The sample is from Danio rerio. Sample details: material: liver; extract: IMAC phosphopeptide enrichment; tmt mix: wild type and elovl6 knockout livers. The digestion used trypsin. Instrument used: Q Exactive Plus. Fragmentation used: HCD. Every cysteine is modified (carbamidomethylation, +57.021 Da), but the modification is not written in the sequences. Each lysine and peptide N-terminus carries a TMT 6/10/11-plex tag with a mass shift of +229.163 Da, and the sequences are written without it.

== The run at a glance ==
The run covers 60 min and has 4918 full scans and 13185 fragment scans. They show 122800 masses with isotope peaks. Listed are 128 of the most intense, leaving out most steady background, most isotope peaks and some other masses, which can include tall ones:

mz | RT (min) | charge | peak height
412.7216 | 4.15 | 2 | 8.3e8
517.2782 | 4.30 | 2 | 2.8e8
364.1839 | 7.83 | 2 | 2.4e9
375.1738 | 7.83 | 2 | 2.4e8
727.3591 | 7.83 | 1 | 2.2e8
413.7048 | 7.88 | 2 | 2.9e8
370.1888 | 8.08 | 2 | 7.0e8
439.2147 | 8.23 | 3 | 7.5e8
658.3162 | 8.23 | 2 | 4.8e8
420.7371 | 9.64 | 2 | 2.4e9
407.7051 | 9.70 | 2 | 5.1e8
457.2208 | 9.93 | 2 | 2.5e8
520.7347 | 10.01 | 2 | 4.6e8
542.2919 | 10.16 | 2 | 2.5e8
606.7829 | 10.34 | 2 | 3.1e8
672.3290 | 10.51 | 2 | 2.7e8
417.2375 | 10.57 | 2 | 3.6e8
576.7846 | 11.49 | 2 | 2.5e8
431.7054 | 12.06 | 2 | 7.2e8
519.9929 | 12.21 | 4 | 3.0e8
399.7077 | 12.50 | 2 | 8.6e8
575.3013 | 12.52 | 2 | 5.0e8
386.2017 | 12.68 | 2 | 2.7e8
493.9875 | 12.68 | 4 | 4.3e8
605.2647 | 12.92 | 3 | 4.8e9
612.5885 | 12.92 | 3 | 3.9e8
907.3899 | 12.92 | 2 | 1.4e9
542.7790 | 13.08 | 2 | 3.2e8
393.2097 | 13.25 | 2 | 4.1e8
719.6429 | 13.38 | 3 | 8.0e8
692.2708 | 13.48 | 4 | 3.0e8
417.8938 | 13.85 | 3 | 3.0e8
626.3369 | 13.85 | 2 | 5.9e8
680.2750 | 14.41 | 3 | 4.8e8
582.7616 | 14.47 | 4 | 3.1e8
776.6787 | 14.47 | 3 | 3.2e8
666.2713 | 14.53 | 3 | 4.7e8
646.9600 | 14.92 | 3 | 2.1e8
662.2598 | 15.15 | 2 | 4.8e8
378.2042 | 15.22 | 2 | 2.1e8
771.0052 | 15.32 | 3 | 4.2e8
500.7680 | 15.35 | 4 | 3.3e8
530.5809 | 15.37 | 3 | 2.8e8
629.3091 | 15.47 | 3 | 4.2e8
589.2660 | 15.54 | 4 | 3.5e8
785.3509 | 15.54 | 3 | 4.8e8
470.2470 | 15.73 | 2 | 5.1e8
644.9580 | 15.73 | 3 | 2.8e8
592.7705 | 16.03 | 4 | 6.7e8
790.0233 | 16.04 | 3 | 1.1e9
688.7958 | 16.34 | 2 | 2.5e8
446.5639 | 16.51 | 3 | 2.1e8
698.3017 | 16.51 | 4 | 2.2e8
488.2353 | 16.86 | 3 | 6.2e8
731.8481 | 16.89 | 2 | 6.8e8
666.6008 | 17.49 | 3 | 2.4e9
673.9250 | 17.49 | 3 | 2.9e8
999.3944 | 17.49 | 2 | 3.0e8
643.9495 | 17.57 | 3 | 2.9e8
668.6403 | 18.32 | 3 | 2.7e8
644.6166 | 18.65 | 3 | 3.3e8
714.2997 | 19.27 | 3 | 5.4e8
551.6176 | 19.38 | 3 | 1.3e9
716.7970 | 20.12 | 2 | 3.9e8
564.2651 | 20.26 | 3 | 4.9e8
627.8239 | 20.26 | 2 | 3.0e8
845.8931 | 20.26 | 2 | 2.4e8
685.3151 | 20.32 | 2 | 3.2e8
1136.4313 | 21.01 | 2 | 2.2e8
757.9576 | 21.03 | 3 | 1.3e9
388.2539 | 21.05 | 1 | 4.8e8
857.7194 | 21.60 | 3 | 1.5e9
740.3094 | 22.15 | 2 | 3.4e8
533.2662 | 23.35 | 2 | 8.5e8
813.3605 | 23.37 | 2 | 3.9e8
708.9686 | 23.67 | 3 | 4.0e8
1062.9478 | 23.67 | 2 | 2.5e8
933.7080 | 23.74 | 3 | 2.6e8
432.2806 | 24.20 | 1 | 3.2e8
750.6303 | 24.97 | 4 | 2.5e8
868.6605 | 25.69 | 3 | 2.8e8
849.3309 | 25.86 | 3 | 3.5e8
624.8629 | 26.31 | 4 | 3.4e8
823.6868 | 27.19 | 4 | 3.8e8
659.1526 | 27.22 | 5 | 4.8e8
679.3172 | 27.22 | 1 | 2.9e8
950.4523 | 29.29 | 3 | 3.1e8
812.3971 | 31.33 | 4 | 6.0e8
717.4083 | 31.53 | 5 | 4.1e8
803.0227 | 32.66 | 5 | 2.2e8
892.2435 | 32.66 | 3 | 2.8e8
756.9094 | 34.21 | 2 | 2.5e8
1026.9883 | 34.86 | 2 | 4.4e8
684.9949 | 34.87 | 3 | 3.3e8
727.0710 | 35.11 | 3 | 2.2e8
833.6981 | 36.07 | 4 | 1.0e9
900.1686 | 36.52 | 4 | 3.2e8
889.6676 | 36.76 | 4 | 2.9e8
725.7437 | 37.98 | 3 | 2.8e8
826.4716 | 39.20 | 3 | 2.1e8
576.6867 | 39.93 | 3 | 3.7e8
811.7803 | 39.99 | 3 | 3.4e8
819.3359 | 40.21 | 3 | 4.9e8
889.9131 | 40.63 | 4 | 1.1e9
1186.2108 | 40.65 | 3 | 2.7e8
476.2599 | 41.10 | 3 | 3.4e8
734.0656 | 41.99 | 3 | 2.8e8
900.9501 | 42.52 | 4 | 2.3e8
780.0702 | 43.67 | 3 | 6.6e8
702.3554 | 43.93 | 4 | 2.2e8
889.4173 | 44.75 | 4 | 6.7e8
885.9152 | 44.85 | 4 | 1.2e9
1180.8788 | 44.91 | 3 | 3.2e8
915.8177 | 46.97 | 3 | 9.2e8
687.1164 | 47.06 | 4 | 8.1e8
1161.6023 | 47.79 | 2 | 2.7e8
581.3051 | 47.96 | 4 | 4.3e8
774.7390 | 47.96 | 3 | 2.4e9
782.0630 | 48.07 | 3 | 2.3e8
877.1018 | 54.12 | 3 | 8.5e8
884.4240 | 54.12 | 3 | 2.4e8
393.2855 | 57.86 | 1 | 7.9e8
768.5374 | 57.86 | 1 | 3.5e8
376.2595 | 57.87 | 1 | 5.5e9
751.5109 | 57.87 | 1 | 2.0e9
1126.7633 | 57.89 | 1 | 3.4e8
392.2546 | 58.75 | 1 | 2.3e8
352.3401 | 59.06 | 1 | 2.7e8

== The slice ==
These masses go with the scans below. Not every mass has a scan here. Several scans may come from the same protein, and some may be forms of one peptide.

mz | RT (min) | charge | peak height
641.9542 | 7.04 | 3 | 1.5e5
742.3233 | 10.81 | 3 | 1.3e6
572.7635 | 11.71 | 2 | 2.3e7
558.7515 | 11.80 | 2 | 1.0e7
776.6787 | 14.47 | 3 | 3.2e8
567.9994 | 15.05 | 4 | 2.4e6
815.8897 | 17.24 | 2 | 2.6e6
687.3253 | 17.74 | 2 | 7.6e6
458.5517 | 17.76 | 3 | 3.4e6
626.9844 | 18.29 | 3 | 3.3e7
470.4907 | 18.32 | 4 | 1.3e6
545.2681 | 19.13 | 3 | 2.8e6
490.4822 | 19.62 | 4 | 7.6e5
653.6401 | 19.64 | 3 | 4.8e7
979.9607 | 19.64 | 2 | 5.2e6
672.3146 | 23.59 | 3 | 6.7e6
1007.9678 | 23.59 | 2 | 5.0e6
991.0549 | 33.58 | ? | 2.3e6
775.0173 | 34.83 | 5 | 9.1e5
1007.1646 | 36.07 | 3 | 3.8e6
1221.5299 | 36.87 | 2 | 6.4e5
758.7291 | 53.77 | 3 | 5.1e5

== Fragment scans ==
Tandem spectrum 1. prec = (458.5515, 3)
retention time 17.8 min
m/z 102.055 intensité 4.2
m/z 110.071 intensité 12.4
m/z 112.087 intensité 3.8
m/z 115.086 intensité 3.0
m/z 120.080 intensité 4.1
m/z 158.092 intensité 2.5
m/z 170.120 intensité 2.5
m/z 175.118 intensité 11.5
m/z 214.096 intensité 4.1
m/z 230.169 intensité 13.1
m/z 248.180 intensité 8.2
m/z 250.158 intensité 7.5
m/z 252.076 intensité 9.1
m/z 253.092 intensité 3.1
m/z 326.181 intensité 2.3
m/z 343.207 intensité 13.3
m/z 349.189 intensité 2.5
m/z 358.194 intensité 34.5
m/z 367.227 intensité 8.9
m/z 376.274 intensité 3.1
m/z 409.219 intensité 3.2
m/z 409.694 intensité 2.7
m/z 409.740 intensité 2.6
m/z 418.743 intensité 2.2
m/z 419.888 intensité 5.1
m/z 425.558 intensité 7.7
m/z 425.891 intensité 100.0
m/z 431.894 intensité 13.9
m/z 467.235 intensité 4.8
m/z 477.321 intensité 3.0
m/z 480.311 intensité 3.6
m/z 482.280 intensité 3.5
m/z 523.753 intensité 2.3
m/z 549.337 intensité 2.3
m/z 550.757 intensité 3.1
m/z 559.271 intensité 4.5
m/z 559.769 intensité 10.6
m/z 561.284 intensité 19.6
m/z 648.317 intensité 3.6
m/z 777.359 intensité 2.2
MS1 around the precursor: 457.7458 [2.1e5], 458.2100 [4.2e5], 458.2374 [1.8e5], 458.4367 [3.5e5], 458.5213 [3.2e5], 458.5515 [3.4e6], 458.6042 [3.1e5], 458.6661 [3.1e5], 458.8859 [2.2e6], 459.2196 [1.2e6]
Matched peaks:
* 175.118 = y1 +R
* 343.207 = y3 +PA
* 250.158 = y4²⁺ +R
* 358.194 = y6²⁺ +SE
* 158.092 = y1-NH3
* 326.181 = y3-NH3
* 482.280 = y4-NH3
* 349.189 = y6-H2O²⁺
* 561.284 = b3-H3PO4
* 648.317 = b4-H3PO4
* 777.359 = b5-H3PO4
* 467.235 = b6-H3PO4²⁺
* 425.891 = prec-H3PO4³⁺
* 102.055 = E immonium
* 112.087 = R-NH3 immonium
* 120.080 = F immonium
* 230.169 = intact tag
Call: FS(ph)DSERPAR
Estimated confidence: fairly confident
Not ruled out: FSDS(ph)ERPAR (doubtful)
The site of the modification is ambiguous.
Source protein: RNA-binding protein 15 (rbm15, F1RCY7)

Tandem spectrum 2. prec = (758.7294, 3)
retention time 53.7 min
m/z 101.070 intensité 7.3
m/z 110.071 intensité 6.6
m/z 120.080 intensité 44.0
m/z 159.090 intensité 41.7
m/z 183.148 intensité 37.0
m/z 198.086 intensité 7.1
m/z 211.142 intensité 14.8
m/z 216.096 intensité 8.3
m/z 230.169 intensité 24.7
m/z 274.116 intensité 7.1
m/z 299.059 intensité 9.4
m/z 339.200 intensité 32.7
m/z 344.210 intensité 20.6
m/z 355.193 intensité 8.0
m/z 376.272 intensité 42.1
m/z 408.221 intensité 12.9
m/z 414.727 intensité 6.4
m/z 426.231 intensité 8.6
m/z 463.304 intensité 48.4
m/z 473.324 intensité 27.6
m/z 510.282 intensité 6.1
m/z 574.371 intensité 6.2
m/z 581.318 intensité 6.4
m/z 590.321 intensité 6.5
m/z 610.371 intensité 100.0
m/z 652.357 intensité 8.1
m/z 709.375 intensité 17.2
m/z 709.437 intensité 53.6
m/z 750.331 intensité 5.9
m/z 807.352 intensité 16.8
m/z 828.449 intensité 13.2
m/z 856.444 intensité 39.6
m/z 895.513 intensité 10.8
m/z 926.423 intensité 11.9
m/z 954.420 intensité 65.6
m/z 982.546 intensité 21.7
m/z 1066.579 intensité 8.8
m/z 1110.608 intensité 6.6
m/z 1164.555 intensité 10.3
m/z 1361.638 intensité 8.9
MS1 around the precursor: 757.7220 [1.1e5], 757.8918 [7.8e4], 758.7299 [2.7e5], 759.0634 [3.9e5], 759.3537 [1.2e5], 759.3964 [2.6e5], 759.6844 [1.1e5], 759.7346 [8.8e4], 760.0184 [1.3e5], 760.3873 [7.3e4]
Matched peaks:
* 376.272 = y1 +K
* 463.304 = y2 +S
* 610.371 = y3 +F
* 709.437 = y4 +V
* 895.513 = y5 +W
* 982.546 = y6 +S
* 1110.608 = y7 +Q
* 344.210 = b1 +N
* 750.331 = b5
* 807.352 = b6 +G
* 954.420 = b7 +F
* 1164.555 = b9 +PI
* 510.282 = b3-H3PO4
* 581.318 = b4-H3PO4
* 652.357 = b5-H3PO4
* 709.375 = b6-H3PO4
* 856.444 = b7-H3PO4
* 1066.579 = b9-H3PO4
* 1361.638 = b11-H2O
* 926.423 = a7
* 183.148 = internal-PI-CO
* 198.086 = internal-QS-H2O
* 211.142 = internal-PI
* 216.096 = internal-QS
* 274.116 = internal-SW
* 339.200 = internal-PIQ
* 426.231 = internal-PIQS
* 101.070 = Q immonium
* 120.080 = F immonium
* 159.090 = W immonium
* 230.169 = intact tag
Call: NPS(ph)AAGFPIQSWVFSK
Estimated confidence: confident
Source protein: Rho GTPase-activating protein 45 isoform X1 (arhgap45b, A0A8M2BHU6)

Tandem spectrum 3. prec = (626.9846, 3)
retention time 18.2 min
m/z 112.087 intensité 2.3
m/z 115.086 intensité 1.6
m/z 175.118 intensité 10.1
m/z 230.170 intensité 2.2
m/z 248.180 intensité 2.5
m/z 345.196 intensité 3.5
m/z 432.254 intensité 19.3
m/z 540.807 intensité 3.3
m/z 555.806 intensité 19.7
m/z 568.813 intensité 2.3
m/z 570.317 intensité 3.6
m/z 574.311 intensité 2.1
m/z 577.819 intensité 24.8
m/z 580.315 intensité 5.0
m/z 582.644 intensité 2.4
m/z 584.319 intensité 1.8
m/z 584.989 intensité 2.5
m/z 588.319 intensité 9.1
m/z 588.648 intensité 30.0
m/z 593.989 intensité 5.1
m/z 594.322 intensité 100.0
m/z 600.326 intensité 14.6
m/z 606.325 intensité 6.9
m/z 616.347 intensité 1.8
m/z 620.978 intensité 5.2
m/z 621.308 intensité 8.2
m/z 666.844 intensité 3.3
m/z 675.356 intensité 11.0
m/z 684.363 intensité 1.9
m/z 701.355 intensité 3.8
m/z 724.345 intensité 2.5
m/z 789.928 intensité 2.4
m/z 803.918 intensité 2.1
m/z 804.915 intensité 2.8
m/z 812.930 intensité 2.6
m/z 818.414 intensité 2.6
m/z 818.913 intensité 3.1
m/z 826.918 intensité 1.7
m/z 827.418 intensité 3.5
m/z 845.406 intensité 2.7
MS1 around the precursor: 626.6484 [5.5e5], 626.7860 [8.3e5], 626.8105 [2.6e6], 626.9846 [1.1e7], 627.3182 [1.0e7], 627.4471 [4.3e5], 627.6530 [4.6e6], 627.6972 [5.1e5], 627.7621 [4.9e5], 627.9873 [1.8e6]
Matched peaks:
* 175.118 = y1 +R
* 432.254 = y4 +SGL
* 701.355 = y7 +PGD
* 845.406 = y9 +GS
* 606.325 = y12²⁺ +PLR
* 345.196 = b1 +D
* 724.345 = b11²⁺
* 570.317 = b3-H3PO4
* 540.807 = b8-H3PO4²⁺
* 675.356 = b11-H3PO4²⁺
* 803.918 = b14-H3PO4²⁺
* 594.322 = prec-H3PO4³⁺
* 620.978 = prec-H2O³⁺
* 621.308 = prec-NH3³⁺
* 112.087 = R-NH3 immonium
* 230.170 = intact tag
Call: DRS(ph)PLRGSPGDSGLR
Estimated confidence: fairly confident
Source protein: PHD finger protein 6 isoform X1 (phf6, A0AC58H5P3)

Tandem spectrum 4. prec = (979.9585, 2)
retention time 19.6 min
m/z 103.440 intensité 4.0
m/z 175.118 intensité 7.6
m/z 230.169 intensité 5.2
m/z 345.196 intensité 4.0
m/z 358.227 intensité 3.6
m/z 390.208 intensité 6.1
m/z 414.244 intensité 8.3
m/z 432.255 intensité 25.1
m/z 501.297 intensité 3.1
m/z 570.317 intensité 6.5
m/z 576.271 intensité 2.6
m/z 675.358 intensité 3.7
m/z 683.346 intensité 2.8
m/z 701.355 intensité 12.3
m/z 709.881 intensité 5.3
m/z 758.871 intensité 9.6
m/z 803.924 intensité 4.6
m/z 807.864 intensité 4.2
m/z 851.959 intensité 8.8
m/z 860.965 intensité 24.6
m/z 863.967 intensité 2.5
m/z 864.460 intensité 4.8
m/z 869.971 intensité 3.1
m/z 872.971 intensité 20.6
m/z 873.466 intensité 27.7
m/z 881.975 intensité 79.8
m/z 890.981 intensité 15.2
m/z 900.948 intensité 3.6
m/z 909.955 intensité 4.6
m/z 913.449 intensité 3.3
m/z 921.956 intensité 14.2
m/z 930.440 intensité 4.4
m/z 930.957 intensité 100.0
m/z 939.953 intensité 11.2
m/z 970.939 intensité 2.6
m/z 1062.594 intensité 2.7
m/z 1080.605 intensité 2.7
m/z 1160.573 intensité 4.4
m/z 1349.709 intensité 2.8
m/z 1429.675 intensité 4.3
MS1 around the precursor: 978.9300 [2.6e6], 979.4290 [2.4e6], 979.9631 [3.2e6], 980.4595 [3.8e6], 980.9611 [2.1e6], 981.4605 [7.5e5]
Compared with scan 3, the neutral mass is about 79.97 Da heavier. The peaks in common include scan 3's b1, y1, y4 and y7.
Matched peaks:
* 175.118 = y1 +R
* 432.255 = y4 +SGL
* 701.355 = y7 +PGD
* 807.864 = y14²⁺
* 345.196 = b1 +D
* 501.297 = b2 +R
* 414.244 = y4-H2O
* 683.346 = y7-H2O
* 570.317 = b3-H3PO4
* 1160.573 = b8-H3PO4
* 1429.675 = b11-H3PO4
* 930.957 = prec-H3PO4²⁺
* 970.939 = prec-H2O²⁺
* 230.169 = intact tag
Call: DRS(ph)PLRGS(ph)PGDSGLR
Estimated confidence: confident
Source protein: PHD finger protein 6 isoform X1 (phf6, A0AC58H5P3)

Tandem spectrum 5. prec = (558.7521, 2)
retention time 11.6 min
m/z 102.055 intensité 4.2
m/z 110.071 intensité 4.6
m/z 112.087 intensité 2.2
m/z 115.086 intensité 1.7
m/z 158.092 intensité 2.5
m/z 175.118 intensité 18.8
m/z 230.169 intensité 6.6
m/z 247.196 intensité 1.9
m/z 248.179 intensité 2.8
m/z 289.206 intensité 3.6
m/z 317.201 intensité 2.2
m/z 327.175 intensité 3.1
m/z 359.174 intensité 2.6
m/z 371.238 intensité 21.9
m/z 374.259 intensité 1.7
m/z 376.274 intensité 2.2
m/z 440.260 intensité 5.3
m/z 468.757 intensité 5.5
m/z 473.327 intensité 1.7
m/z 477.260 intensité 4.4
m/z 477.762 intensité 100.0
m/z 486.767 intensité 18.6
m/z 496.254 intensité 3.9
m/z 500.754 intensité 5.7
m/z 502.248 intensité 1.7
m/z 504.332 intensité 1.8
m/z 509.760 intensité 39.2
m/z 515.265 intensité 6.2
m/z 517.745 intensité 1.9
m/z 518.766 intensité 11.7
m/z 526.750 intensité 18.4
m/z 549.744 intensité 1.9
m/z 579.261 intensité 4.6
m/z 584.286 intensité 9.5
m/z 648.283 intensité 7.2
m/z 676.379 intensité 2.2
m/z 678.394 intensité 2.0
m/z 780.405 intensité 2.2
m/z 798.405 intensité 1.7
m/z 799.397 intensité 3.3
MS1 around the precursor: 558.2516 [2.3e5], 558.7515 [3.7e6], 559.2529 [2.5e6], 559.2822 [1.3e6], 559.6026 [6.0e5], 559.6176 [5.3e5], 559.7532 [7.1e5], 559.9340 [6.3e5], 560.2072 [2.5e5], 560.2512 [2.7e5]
Matched peaks:
* 175.118 = y1 +R
* 371.238 = y3 +PV
* 317.201 = b1 +S
* 579.261 = b3 +M(ox)D
* 158.092 = y1-NH3
* 440.260 = y4-H3PO4
* 515.265 = b3-CH4SO
* 648.283 = b4-H3PO4
* 289.206 = a1
* 509.760 = prec-H3PO4²⁺
* 526.750 = prec-CH4SO²⁺
* 549.744 = prec-H2O²⁺
* 112.087 = R-NH3 immonium
* 230.169 = intact tag
Call: SM(ox)DS(ph)PVR
Estimated confidence: tentative
Source protein: Dual E2 ubiquitin-conjugating enzyme/E3 ubiquitin-protein ligase BIRC6 isoform X1 (birc6, A0ACD6B748), if the peptide is right

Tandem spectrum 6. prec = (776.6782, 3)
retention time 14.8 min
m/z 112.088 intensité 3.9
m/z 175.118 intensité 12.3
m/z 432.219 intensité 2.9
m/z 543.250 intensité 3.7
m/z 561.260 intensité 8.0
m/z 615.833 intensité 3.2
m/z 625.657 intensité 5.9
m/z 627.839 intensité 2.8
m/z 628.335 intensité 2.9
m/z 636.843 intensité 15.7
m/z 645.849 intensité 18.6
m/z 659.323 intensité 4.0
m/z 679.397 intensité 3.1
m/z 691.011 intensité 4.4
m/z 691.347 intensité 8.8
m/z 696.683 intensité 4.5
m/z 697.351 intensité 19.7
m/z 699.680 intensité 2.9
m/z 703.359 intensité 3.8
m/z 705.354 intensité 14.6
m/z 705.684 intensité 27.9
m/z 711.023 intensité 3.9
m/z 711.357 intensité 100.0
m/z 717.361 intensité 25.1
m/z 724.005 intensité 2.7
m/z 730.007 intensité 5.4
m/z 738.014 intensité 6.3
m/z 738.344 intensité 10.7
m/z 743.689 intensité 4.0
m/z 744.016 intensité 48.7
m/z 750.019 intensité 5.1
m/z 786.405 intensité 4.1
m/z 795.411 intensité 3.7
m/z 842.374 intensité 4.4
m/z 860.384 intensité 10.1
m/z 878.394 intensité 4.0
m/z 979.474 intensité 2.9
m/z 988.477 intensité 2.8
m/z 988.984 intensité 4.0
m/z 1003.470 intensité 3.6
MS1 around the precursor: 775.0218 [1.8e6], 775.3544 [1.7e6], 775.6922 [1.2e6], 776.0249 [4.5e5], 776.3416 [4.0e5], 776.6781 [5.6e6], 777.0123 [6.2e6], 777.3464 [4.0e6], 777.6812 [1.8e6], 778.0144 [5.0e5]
Matched peaks: none made
Call: none found

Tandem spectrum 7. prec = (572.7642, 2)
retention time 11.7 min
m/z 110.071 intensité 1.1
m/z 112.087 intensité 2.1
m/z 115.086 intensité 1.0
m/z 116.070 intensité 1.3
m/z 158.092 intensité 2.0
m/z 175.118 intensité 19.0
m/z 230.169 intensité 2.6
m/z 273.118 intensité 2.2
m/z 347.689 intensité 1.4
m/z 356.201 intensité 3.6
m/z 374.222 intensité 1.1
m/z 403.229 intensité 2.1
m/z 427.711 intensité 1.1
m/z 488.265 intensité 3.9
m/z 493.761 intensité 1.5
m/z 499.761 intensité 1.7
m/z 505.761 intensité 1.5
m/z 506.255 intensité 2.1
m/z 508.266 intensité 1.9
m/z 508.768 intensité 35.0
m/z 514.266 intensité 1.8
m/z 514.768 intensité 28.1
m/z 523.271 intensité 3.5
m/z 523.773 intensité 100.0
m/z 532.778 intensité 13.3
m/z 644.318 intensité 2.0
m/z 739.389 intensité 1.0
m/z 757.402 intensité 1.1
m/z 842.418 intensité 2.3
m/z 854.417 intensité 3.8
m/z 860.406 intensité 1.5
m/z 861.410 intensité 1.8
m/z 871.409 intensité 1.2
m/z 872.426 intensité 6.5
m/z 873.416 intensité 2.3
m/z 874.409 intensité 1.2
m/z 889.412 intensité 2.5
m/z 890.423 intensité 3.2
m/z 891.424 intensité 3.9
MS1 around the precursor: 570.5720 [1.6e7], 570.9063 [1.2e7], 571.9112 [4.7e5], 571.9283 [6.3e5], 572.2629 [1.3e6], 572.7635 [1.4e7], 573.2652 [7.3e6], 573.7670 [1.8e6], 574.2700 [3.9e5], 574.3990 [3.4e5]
Matched peaks:
* 175.118 = y1 +R
* 403.229 = y3 +LD
* 374.222 = b2 +GS
* 488.265 = b3 +N
* 158.092 = y1-NH3
* 273.118 = y2-NH3
* 644.318 = b5-H3PO4
* 757.402 = b6-H3PO4
* 872.426 = b7-H3PO4
* 523.773 = prec-H3PO4²⁺
* 112.087 = R-NH3 immonium
* 230.169 = intact tag
Call: GSNSS(ph)LDR
Estimated confidence: tentative
Not ruled out: GSNS(ph)SLDR (tentative)
The site of the modification is ambiguous.
Source protein: Dual E2 ubiquitin-conjugating enzyme/E3 ubiquitin-protein ligase BIRC6 isoform X1 (birc6, A0ACD6B748)

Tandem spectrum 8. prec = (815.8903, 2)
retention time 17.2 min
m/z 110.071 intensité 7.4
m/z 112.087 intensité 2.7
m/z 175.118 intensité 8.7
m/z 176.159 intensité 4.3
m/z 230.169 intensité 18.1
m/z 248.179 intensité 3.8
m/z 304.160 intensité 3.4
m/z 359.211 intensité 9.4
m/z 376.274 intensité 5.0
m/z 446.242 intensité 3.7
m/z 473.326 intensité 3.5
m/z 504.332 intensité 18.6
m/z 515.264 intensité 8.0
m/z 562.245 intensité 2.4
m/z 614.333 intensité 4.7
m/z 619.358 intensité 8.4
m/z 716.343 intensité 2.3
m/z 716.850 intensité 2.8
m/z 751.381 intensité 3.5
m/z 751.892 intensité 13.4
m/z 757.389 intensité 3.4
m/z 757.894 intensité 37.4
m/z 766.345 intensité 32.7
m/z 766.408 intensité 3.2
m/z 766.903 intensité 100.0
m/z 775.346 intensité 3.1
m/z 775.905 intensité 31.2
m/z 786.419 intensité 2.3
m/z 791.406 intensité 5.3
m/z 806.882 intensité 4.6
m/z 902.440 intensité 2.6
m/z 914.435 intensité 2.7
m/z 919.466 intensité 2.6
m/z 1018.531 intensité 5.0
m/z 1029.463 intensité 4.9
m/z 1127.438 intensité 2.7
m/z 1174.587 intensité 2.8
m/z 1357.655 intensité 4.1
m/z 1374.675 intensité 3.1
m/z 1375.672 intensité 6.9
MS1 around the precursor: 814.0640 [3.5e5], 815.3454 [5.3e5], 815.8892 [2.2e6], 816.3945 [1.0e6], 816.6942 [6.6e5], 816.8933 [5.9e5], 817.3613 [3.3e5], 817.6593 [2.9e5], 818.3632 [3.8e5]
Matched peaks:
* 376.274 = y1 +K
* 504.332 = y2 +Q
* 619.358 = y3 +D
* 791.406 = y5 +GD
* 919.466 = y6 +Q
* 1018.531 = y7 +V
* 359.211 = b1 +E
* 446.242 = b2 +S
* 1127.438 = b8
* 902.440 = y6-NH3
* 1174.587 = y9-H3PO4
* 515.264 = b3-H3PO4
* 614.333 = b4-H3PO4
* 914.435 = b7-H3PO4
* 1029.463 = b8-H3PO4
* 766.903 = prec-H3PO4²⁺
* 806.882 = prec-H2O²⁺
* 230.169 = intact tag
Call: ESS(ph)VQGDDQK
Estimated confidence: confident
Source protein: Scaffold attachment factor B1 isoform X1 (safb, A0AC58IDS4)

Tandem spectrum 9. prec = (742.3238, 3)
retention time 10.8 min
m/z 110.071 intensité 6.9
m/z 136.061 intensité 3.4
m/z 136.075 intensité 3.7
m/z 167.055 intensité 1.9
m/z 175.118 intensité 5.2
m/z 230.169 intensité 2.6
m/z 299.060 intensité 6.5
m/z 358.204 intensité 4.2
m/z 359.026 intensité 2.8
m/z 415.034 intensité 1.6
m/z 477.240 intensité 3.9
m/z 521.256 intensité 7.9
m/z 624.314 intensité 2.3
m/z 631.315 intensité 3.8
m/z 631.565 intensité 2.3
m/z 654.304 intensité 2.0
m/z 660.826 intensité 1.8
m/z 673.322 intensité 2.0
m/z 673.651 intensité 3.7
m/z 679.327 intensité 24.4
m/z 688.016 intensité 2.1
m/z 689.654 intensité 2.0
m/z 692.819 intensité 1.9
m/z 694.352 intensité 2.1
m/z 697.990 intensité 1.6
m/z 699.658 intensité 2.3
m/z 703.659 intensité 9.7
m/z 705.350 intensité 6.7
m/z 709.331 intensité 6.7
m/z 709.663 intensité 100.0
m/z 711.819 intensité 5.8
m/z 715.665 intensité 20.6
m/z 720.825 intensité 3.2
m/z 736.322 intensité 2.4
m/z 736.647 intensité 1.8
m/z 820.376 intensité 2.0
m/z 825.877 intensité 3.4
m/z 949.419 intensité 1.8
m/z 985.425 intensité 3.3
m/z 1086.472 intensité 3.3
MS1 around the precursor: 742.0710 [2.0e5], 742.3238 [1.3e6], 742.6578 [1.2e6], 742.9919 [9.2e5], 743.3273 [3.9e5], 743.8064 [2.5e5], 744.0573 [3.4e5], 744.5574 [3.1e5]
Matched peaks:
* 175.118 = y1 +R
* 477.240 = y4 +SQS
* 705.350 = y6 +VE
* 820.376 = y7 +D
* 949.419 = y8 +E
* 1086.472 = y9 +H
* 358.204 = b4²⁺
* 521.256 = b7-H3PO4²⁺
* 654.304 = b9-H3PO4²⁺
* 711.819 = b10-H3PO4²⁺
* 825.877 = b12-H3PO4²⁺
* 709.663 = prec-H3PO4³⁺
* 736.322 = prec-H2O³⁺
* 736.647 = prec-NH3³⁺
* 110.071 = H immonium
* 230.169 = intact tag
Call: SNQRPCS(ph)HEDVESQSR
Estimated confidence: fairly confident
Source protein: Sickle tail protein homolog isoform X1 (si:ch211-207d6.2, A0AB32TA06)

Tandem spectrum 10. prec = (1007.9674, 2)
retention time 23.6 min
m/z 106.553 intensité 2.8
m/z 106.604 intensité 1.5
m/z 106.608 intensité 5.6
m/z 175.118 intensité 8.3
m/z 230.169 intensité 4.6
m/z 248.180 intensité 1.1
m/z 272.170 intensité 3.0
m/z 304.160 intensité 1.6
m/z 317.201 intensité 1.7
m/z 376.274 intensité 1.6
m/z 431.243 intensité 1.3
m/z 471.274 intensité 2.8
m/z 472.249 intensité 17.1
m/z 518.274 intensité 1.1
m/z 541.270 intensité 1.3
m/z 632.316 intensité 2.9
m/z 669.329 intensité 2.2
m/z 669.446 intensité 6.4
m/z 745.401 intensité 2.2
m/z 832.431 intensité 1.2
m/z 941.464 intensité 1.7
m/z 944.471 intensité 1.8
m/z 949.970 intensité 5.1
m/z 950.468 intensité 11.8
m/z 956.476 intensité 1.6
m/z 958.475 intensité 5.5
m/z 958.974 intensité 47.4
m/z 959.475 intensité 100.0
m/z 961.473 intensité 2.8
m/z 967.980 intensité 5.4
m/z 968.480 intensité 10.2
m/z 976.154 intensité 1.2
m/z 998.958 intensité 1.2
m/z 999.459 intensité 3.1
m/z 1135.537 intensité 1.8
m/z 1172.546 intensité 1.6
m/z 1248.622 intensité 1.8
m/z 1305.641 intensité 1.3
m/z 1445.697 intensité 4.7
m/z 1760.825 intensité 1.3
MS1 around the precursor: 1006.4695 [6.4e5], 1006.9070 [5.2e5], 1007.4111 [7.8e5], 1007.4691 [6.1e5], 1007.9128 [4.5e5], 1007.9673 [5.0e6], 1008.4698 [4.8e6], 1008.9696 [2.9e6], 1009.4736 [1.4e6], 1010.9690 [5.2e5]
Matched peaks:
* 175.118 = y1 +R
* 304.160 = y2 +E
* 472.249 = y4 +PA
* 317.201 = b1 +S
* 431.243 = b2 +N
* 518.274 = b3 +S
* 632.316 = b4 +N
* 745.401 = b5 +L
* 832.431 = b6 +S
* 961.473 = b7 +E
* 1135.537 = b9 +SS
* 1248.622 = b10 +I
* 1305.641 = b11 +G
* 541.270 = y5-H3PO4
* 669.329 = y7-H3PO4
* 956.476 = y10-H3PO4
* 1172.546 = y12-H3PO4
* 1445.697 = b13-H3PO4
* 958.974 = prec-H3PO4²⁺
* 998.958 = prec-H2O²⁺
* 230.169 = intact tag
* 959.475 = prec-H3PO4²⁺ isotope
Call: SNSNLSESSIGAS(ph)PAER
Estimated confidence: confident
Source protein: RNA-binding protein 15 (rbm15, F1RCY7)

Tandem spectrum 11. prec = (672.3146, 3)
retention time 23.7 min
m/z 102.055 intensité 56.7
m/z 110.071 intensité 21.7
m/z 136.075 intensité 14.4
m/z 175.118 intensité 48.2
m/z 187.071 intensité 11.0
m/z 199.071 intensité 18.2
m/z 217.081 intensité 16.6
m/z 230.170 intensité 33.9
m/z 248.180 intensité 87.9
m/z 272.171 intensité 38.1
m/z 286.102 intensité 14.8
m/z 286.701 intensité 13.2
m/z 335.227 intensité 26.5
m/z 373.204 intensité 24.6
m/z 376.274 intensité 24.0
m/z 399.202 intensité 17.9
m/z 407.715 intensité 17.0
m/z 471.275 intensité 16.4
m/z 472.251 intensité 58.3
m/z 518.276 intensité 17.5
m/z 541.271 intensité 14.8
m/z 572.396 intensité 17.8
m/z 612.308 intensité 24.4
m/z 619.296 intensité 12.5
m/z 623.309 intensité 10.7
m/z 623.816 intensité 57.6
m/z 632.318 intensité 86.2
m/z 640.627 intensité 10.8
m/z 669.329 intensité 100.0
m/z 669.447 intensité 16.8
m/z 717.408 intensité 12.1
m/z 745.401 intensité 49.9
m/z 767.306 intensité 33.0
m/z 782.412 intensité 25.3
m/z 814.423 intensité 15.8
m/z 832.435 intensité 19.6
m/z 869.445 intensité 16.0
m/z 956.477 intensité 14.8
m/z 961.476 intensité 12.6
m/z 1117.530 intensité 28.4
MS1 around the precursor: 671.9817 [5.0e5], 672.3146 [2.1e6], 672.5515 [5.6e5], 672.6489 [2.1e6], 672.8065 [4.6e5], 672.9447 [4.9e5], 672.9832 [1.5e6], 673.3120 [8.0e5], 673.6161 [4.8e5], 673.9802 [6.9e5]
The same neutral mass as scan 10, at another charge and at about the same time. Recurring here: scan 10's b3, b4, b5, b6, b7, y1 and y4.
Matched peaks:
* 175.118 = y1 +R
* 472.251 = y4 +PAE
* 767.306 = y7 +GAS(ph)
* 518.276 = b3 +SNS
* 632.318 = b4 +N
* 745.401 = b5 +L
* 832.435 = b6 +S
* 961.476 = b7 +E
* 541.271 = y5-H3PO4
* 612.308 = y6-H3PO4
* 669.329 = y7-H3PO4
* 782.412 = y8-H3PO4
* 869.445 = y9-H3PO4
* 956.477 = y10-H3PO4
* 814.423 = b6-H2O
* 1117.530 = b9-H2O
* 717.408 = a5
* 199.071 = internal-SE-H2O
* 217.081 = internal-SE
* 102.055 = E immonium
* 230.170 = intact tag
Call: SNSNLSESSIGAS(ph)PAER
Estimated confidence: confident
Source protein: RNA-binding protein 15 (rbm15, F1RCY7)

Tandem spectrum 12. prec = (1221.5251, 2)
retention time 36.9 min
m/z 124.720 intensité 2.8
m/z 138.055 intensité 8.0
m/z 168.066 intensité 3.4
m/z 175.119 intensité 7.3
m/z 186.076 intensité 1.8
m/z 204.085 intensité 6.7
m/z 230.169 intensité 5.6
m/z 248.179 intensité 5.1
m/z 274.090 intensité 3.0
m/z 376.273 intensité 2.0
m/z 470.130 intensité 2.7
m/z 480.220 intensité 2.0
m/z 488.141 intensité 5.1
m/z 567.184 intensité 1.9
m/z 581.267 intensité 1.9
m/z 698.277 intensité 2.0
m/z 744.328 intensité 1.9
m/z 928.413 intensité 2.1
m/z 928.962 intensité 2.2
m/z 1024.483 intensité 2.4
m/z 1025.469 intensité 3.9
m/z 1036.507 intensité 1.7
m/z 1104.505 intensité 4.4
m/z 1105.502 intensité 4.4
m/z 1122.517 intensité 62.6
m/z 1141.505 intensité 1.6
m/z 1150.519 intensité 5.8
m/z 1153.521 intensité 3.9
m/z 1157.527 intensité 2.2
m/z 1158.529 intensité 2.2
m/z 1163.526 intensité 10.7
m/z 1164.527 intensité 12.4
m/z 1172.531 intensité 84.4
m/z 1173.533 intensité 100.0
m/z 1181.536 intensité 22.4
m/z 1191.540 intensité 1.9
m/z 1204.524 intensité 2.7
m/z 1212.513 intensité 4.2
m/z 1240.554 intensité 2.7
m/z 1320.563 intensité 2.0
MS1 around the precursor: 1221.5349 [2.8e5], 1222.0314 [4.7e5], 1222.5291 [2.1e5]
Matched peaks: none made
Call: unassigned

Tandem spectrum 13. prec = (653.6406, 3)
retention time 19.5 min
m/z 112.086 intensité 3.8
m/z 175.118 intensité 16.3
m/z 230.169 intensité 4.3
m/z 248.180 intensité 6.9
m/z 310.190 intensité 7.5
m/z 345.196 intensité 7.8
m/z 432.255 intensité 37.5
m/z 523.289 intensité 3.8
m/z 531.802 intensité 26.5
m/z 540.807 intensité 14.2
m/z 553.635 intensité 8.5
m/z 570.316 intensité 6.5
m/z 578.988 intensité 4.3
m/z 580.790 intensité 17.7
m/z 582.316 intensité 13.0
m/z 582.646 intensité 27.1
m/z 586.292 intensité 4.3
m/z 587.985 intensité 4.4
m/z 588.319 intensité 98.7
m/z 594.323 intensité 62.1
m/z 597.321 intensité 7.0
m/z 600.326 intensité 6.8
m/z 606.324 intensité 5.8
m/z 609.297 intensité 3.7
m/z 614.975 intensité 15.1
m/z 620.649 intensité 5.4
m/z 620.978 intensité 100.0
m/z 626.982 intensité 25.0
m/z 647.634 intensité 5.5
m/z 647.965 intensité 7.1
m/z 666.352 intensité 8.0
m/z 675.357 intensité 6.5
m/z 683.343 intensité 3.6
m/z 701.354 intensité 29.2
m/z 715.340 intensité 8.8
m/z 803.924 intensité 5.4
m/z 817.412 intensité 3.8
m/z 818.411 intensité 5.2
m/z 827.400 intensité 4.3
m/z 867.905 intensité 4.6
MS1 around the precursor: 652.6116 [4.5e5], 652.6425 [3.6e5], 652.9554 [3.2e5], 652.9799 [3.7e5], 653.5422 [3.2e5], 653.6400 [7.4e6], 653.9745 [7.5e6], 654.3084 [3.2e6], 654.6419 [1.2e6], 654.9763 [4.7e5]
Same neutral mass as scan 4, at another charge and at about the same time. Recurring here: that scan's b1, y1, y4 and y7.
Matched peaks:
* 175.118 = y1 +R
* 432.255 = y4 +SGL
* 701.354 = y7 +PGD
* 345.196 = b1 +D
* 586.292 = y6-H2O
* 683.343 = y7-H2O
* 827.400 = y9-H3PO4
* 597.321 = y12-H3PO4²⁺
* 570.316 = b3-H3PO4
* 580.790 = b8-H3PO4²⁺
* 715.340 = b11-H3PO4²⁺
* 620.978 = prec-H3PO4³⁺
* 647.634 = prec-H2O³⁺
* 647.965 = prec-NH3³⁺
* 112.086 = R-NH3 immonium
* 230.169 = intact tag
Call: DRS(ph)PLRGS(ph)PGDSGLR
Estimated confidence: fairly confident
Source protein: PHD finger protein 6 isoform X1 (phf6, A0AC58H5P3)

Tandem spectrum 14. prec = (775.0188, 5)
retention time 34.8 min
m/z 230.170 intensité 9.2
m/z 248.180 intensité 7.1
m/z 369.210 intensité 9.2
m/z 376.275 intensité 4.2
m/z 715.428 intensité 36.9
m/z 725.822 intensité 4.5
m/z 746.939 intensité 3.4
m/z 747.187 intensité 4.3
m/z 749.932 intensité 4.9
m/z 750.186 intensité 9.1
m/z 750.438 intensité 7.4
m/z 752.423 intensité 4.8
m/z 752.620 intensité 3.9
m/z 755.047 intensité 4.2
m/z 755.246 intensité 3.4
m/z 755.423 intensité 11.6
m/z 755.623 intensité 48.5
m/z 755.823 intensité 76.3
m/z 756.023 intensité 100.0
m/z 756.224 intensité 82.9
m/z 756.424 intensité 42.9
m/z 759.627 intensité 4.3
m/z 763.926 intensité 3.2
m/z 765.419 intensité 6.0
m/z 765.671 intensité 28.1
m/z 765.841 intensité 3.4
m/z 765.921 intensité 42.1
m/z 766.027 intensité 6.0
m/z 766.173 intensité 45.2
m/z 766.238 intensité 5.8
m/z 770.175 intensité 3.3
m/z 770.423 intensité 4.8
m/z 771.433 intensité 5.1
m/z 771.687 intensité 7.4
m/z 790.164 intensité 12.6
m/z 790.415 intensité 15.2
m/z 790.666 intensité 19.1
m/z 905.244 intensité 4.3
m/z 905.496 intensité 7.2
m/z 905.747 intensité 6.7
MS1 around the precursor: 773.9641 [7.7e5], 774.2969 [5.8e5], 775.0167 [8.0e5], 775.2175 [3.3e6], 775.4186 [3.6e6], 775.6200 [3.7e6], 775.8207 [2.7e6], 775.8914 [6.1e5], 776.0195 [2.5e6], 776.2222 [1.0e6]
Matched peaks: none made
Call: no reliable match

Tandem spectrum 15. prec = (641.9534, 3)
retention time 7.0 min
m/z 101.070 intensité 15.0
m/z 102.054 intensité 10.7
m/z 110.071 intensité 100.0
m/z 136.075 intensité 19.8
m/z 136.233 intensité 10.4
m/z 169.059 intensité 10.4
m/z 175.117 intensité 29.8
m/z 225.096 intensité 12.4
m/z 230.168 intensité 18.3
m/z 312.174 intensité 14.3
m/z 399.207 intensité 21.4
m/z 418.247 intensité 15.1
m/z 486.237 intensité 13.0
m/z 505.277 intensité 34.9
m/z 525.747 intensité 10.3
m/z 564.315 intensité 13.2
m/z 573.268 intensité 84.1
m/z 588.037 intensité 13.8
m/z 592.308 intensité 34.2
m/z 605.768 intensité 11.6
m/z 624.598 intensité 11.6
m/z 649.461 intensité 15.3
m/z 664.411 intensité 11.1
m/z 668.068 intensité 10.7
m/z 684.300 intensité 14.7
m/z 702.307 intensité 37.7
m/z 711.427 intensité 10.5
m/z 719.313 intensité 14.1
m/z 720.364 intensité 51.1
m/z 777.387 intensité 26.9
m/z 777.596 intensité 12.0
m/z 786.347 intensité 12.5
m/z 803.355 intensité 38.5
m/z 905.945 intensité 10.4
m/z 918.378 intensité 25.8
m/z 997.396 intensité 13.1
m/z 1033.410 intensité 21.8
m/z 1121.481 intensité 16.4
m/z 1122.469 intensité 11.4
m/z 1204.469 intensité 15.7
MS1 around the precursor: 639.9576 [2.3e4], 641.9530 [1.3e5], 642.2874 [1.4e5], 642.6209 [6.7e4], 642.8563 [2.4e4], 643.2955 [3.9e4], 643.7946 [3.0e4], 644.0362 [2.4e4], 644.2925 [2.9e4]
Matched peaks:
* 175.117 = y1 +R
* 312.174 = y2 +H
* 399.207 = y3 +S
* 486.237 = y4 +S
* 573.268 = y5 +S
* 702.307 = y6 +E
* 803.355 = y7 +T
* 918.378 = y8 +D
* 1033.410 = y9 +D
* 1204.469 = y11 +GN
* 418.247 = b2 +ST
* 505.277 = b3 +S
* 592.308 = b4 +S
* 720.364 = b5 +Q
* 777.387 = b6 +G
* 1121.481 = b9 +NDD
* 684.300 = y6-H2O
* 564.315 = a4
* 225.096 = internal-SH
* 101.070 = Q immonium
* 102.054 = E immonium
* 110.071 = H immonium
* 230.168 = intact tag
Call: STSSQGNDDTESSSHR
Estimated confidence: confident
Source protein: PHD finger protein 6 isoform X1 (phf6, A0AC58H5P3)

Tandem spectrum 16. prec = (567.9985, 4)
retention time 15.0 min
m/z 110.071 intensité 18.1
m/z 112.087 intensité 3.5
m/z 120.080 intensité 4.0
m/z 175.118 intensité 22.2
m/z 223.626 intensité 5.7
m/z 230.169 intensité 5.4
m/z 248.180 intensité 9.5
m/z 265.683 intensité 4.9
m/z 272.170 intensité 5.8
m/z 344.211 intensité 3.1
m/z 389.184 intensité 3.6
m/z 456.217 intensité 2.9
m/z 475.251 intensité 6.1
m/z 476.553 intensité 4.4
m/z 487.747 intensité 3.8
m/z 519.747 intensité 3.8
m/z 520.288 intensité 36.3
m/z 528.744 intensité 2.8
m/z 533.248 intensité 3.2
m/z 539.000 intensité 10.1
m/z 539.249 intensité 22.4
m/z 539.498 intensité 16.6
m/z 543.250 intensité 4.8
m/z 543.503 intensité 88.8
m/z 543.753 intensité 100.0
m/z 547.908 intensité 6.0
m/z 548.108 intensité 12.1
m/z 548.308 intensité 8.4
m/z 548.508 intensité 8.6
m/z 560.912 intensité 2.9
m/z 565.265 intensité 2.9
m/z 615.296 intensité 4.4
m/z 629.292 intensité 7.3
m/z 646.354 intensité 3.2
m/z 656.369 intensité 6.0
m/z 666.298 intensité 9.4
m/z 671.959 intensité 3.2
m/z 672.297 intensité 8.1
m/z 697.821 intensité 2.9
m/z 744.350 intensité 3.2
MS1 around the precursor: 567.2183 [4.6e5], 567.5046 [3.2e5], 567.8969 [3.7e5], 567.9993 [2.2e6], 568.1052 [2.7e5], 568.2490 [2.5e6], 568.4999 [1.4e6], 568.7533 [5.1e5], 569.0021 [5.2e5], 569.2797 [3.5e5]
Matched peaks:
* 175.118 = y1 +R
* 223.626 = y3²⁺ +RD
* 344.211 = b2 +GG
* 475.251 = b3 +M
* 744.350 = b6 +PGD
* 565.265 = b9²⁺ +RDN
* 629.292 = b10²⁺ +Q
* 697.821 = b11²⁺ +H
* 389.184 = y6-H3PO4²⁺
* 543.503 = prec-H3PO4⁴⁺
* 110.071 = H immonium
* 112.087 = R-NH3 immonium
* 120.080 = F immonium
* 230.169 = intact tag
* 543.753 = prec-H3PO4⁴⁺ isotope
Call: GGMPGDRDNQHFS(ph)DRDR
Estimated confidence: confident
Source protein: Scaffold attachment factor B1 isoform X1 (safb, A0AC58IDS4)

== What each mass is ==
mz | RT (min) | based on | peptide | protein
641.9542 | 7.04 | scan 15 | STSSQGNDDTESSSHR | phf6
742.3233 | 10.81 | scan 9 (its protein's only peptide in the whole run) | SNQRPCS(ph)HEDVESQSR | si:ch211-207d6.2 (rests on one peptide)
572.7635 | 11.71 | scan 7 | GSNSS(ph)LDR (site uncertain) | birc6
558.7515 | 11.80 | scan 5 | SM(ox)DS(ph)PVR (uncertain) | birc6, if the peptide is right
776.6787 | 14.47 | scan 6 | unknown | -
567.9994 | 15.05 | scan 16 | GGMPGDRDNQHFS(ph)DRDR | safb
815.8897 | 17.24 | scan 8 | ESS(ph)VQGDDQK | safb
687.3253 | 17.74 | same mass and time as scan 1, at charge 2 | FS(ph)DSERPAR (site uncertain) | rbm15
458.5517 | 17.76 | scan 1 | FS(ph)DSERPAR (site uncertain) | rbm15
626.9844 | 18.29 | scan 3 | DRS(ph)PLRGSPGDSGLR | phf6
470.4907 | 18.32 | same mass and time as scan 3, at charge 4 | DRS(ph)PLRGSPGDSGLR | phf6
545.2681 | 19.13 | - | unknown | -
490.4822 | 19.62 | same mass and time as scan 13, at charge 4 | DRS(ph)PLRGS(ph)PGDSGLR | phf6
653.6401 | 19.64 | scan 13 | DRS(ph)PLRGS(ph)PGDSGLR | phf6
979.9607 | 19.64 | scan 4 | DRS(ph)PLRGS(ph)PGDSGLR | phf6
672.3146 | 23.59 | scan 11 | SNSNLSESSIGAS(ph)PAER | rbm15
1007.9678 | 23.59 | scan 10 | SNSNLSESSIGAS(ph)PAER | rbm15
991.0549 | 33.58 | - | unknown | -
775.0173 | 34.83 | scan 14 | unknown | -
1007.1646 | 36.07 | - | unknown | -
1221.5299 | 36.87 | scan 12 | unknown | -
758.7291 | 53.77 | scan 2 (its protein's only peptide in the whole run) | NPS(ph)AAGFPIQSWVFSK | arhgap45b (rests on one peptide)

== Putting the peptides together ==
- Scans 1, 10 and 11: 2 peptides of RNA-binding protein 15 (rbm15, F1RCY7). These scans cover residues 601-609 and 634-650 of its 853 residues.
- Scans 3, 4, 13 and 15: 2 peptides of PHD finger protein 6 isoform X1 (phf6, A0AC58H5P3). These scans cover residues 192-222 of its 376 residues.
- Scans 8 and 16: 2 peptides of Scaffold attachment factor B1 isoform X1 (safb, A0AC58IDS4). These scans cover residues 385-394 and 763-779 of its 888 residues.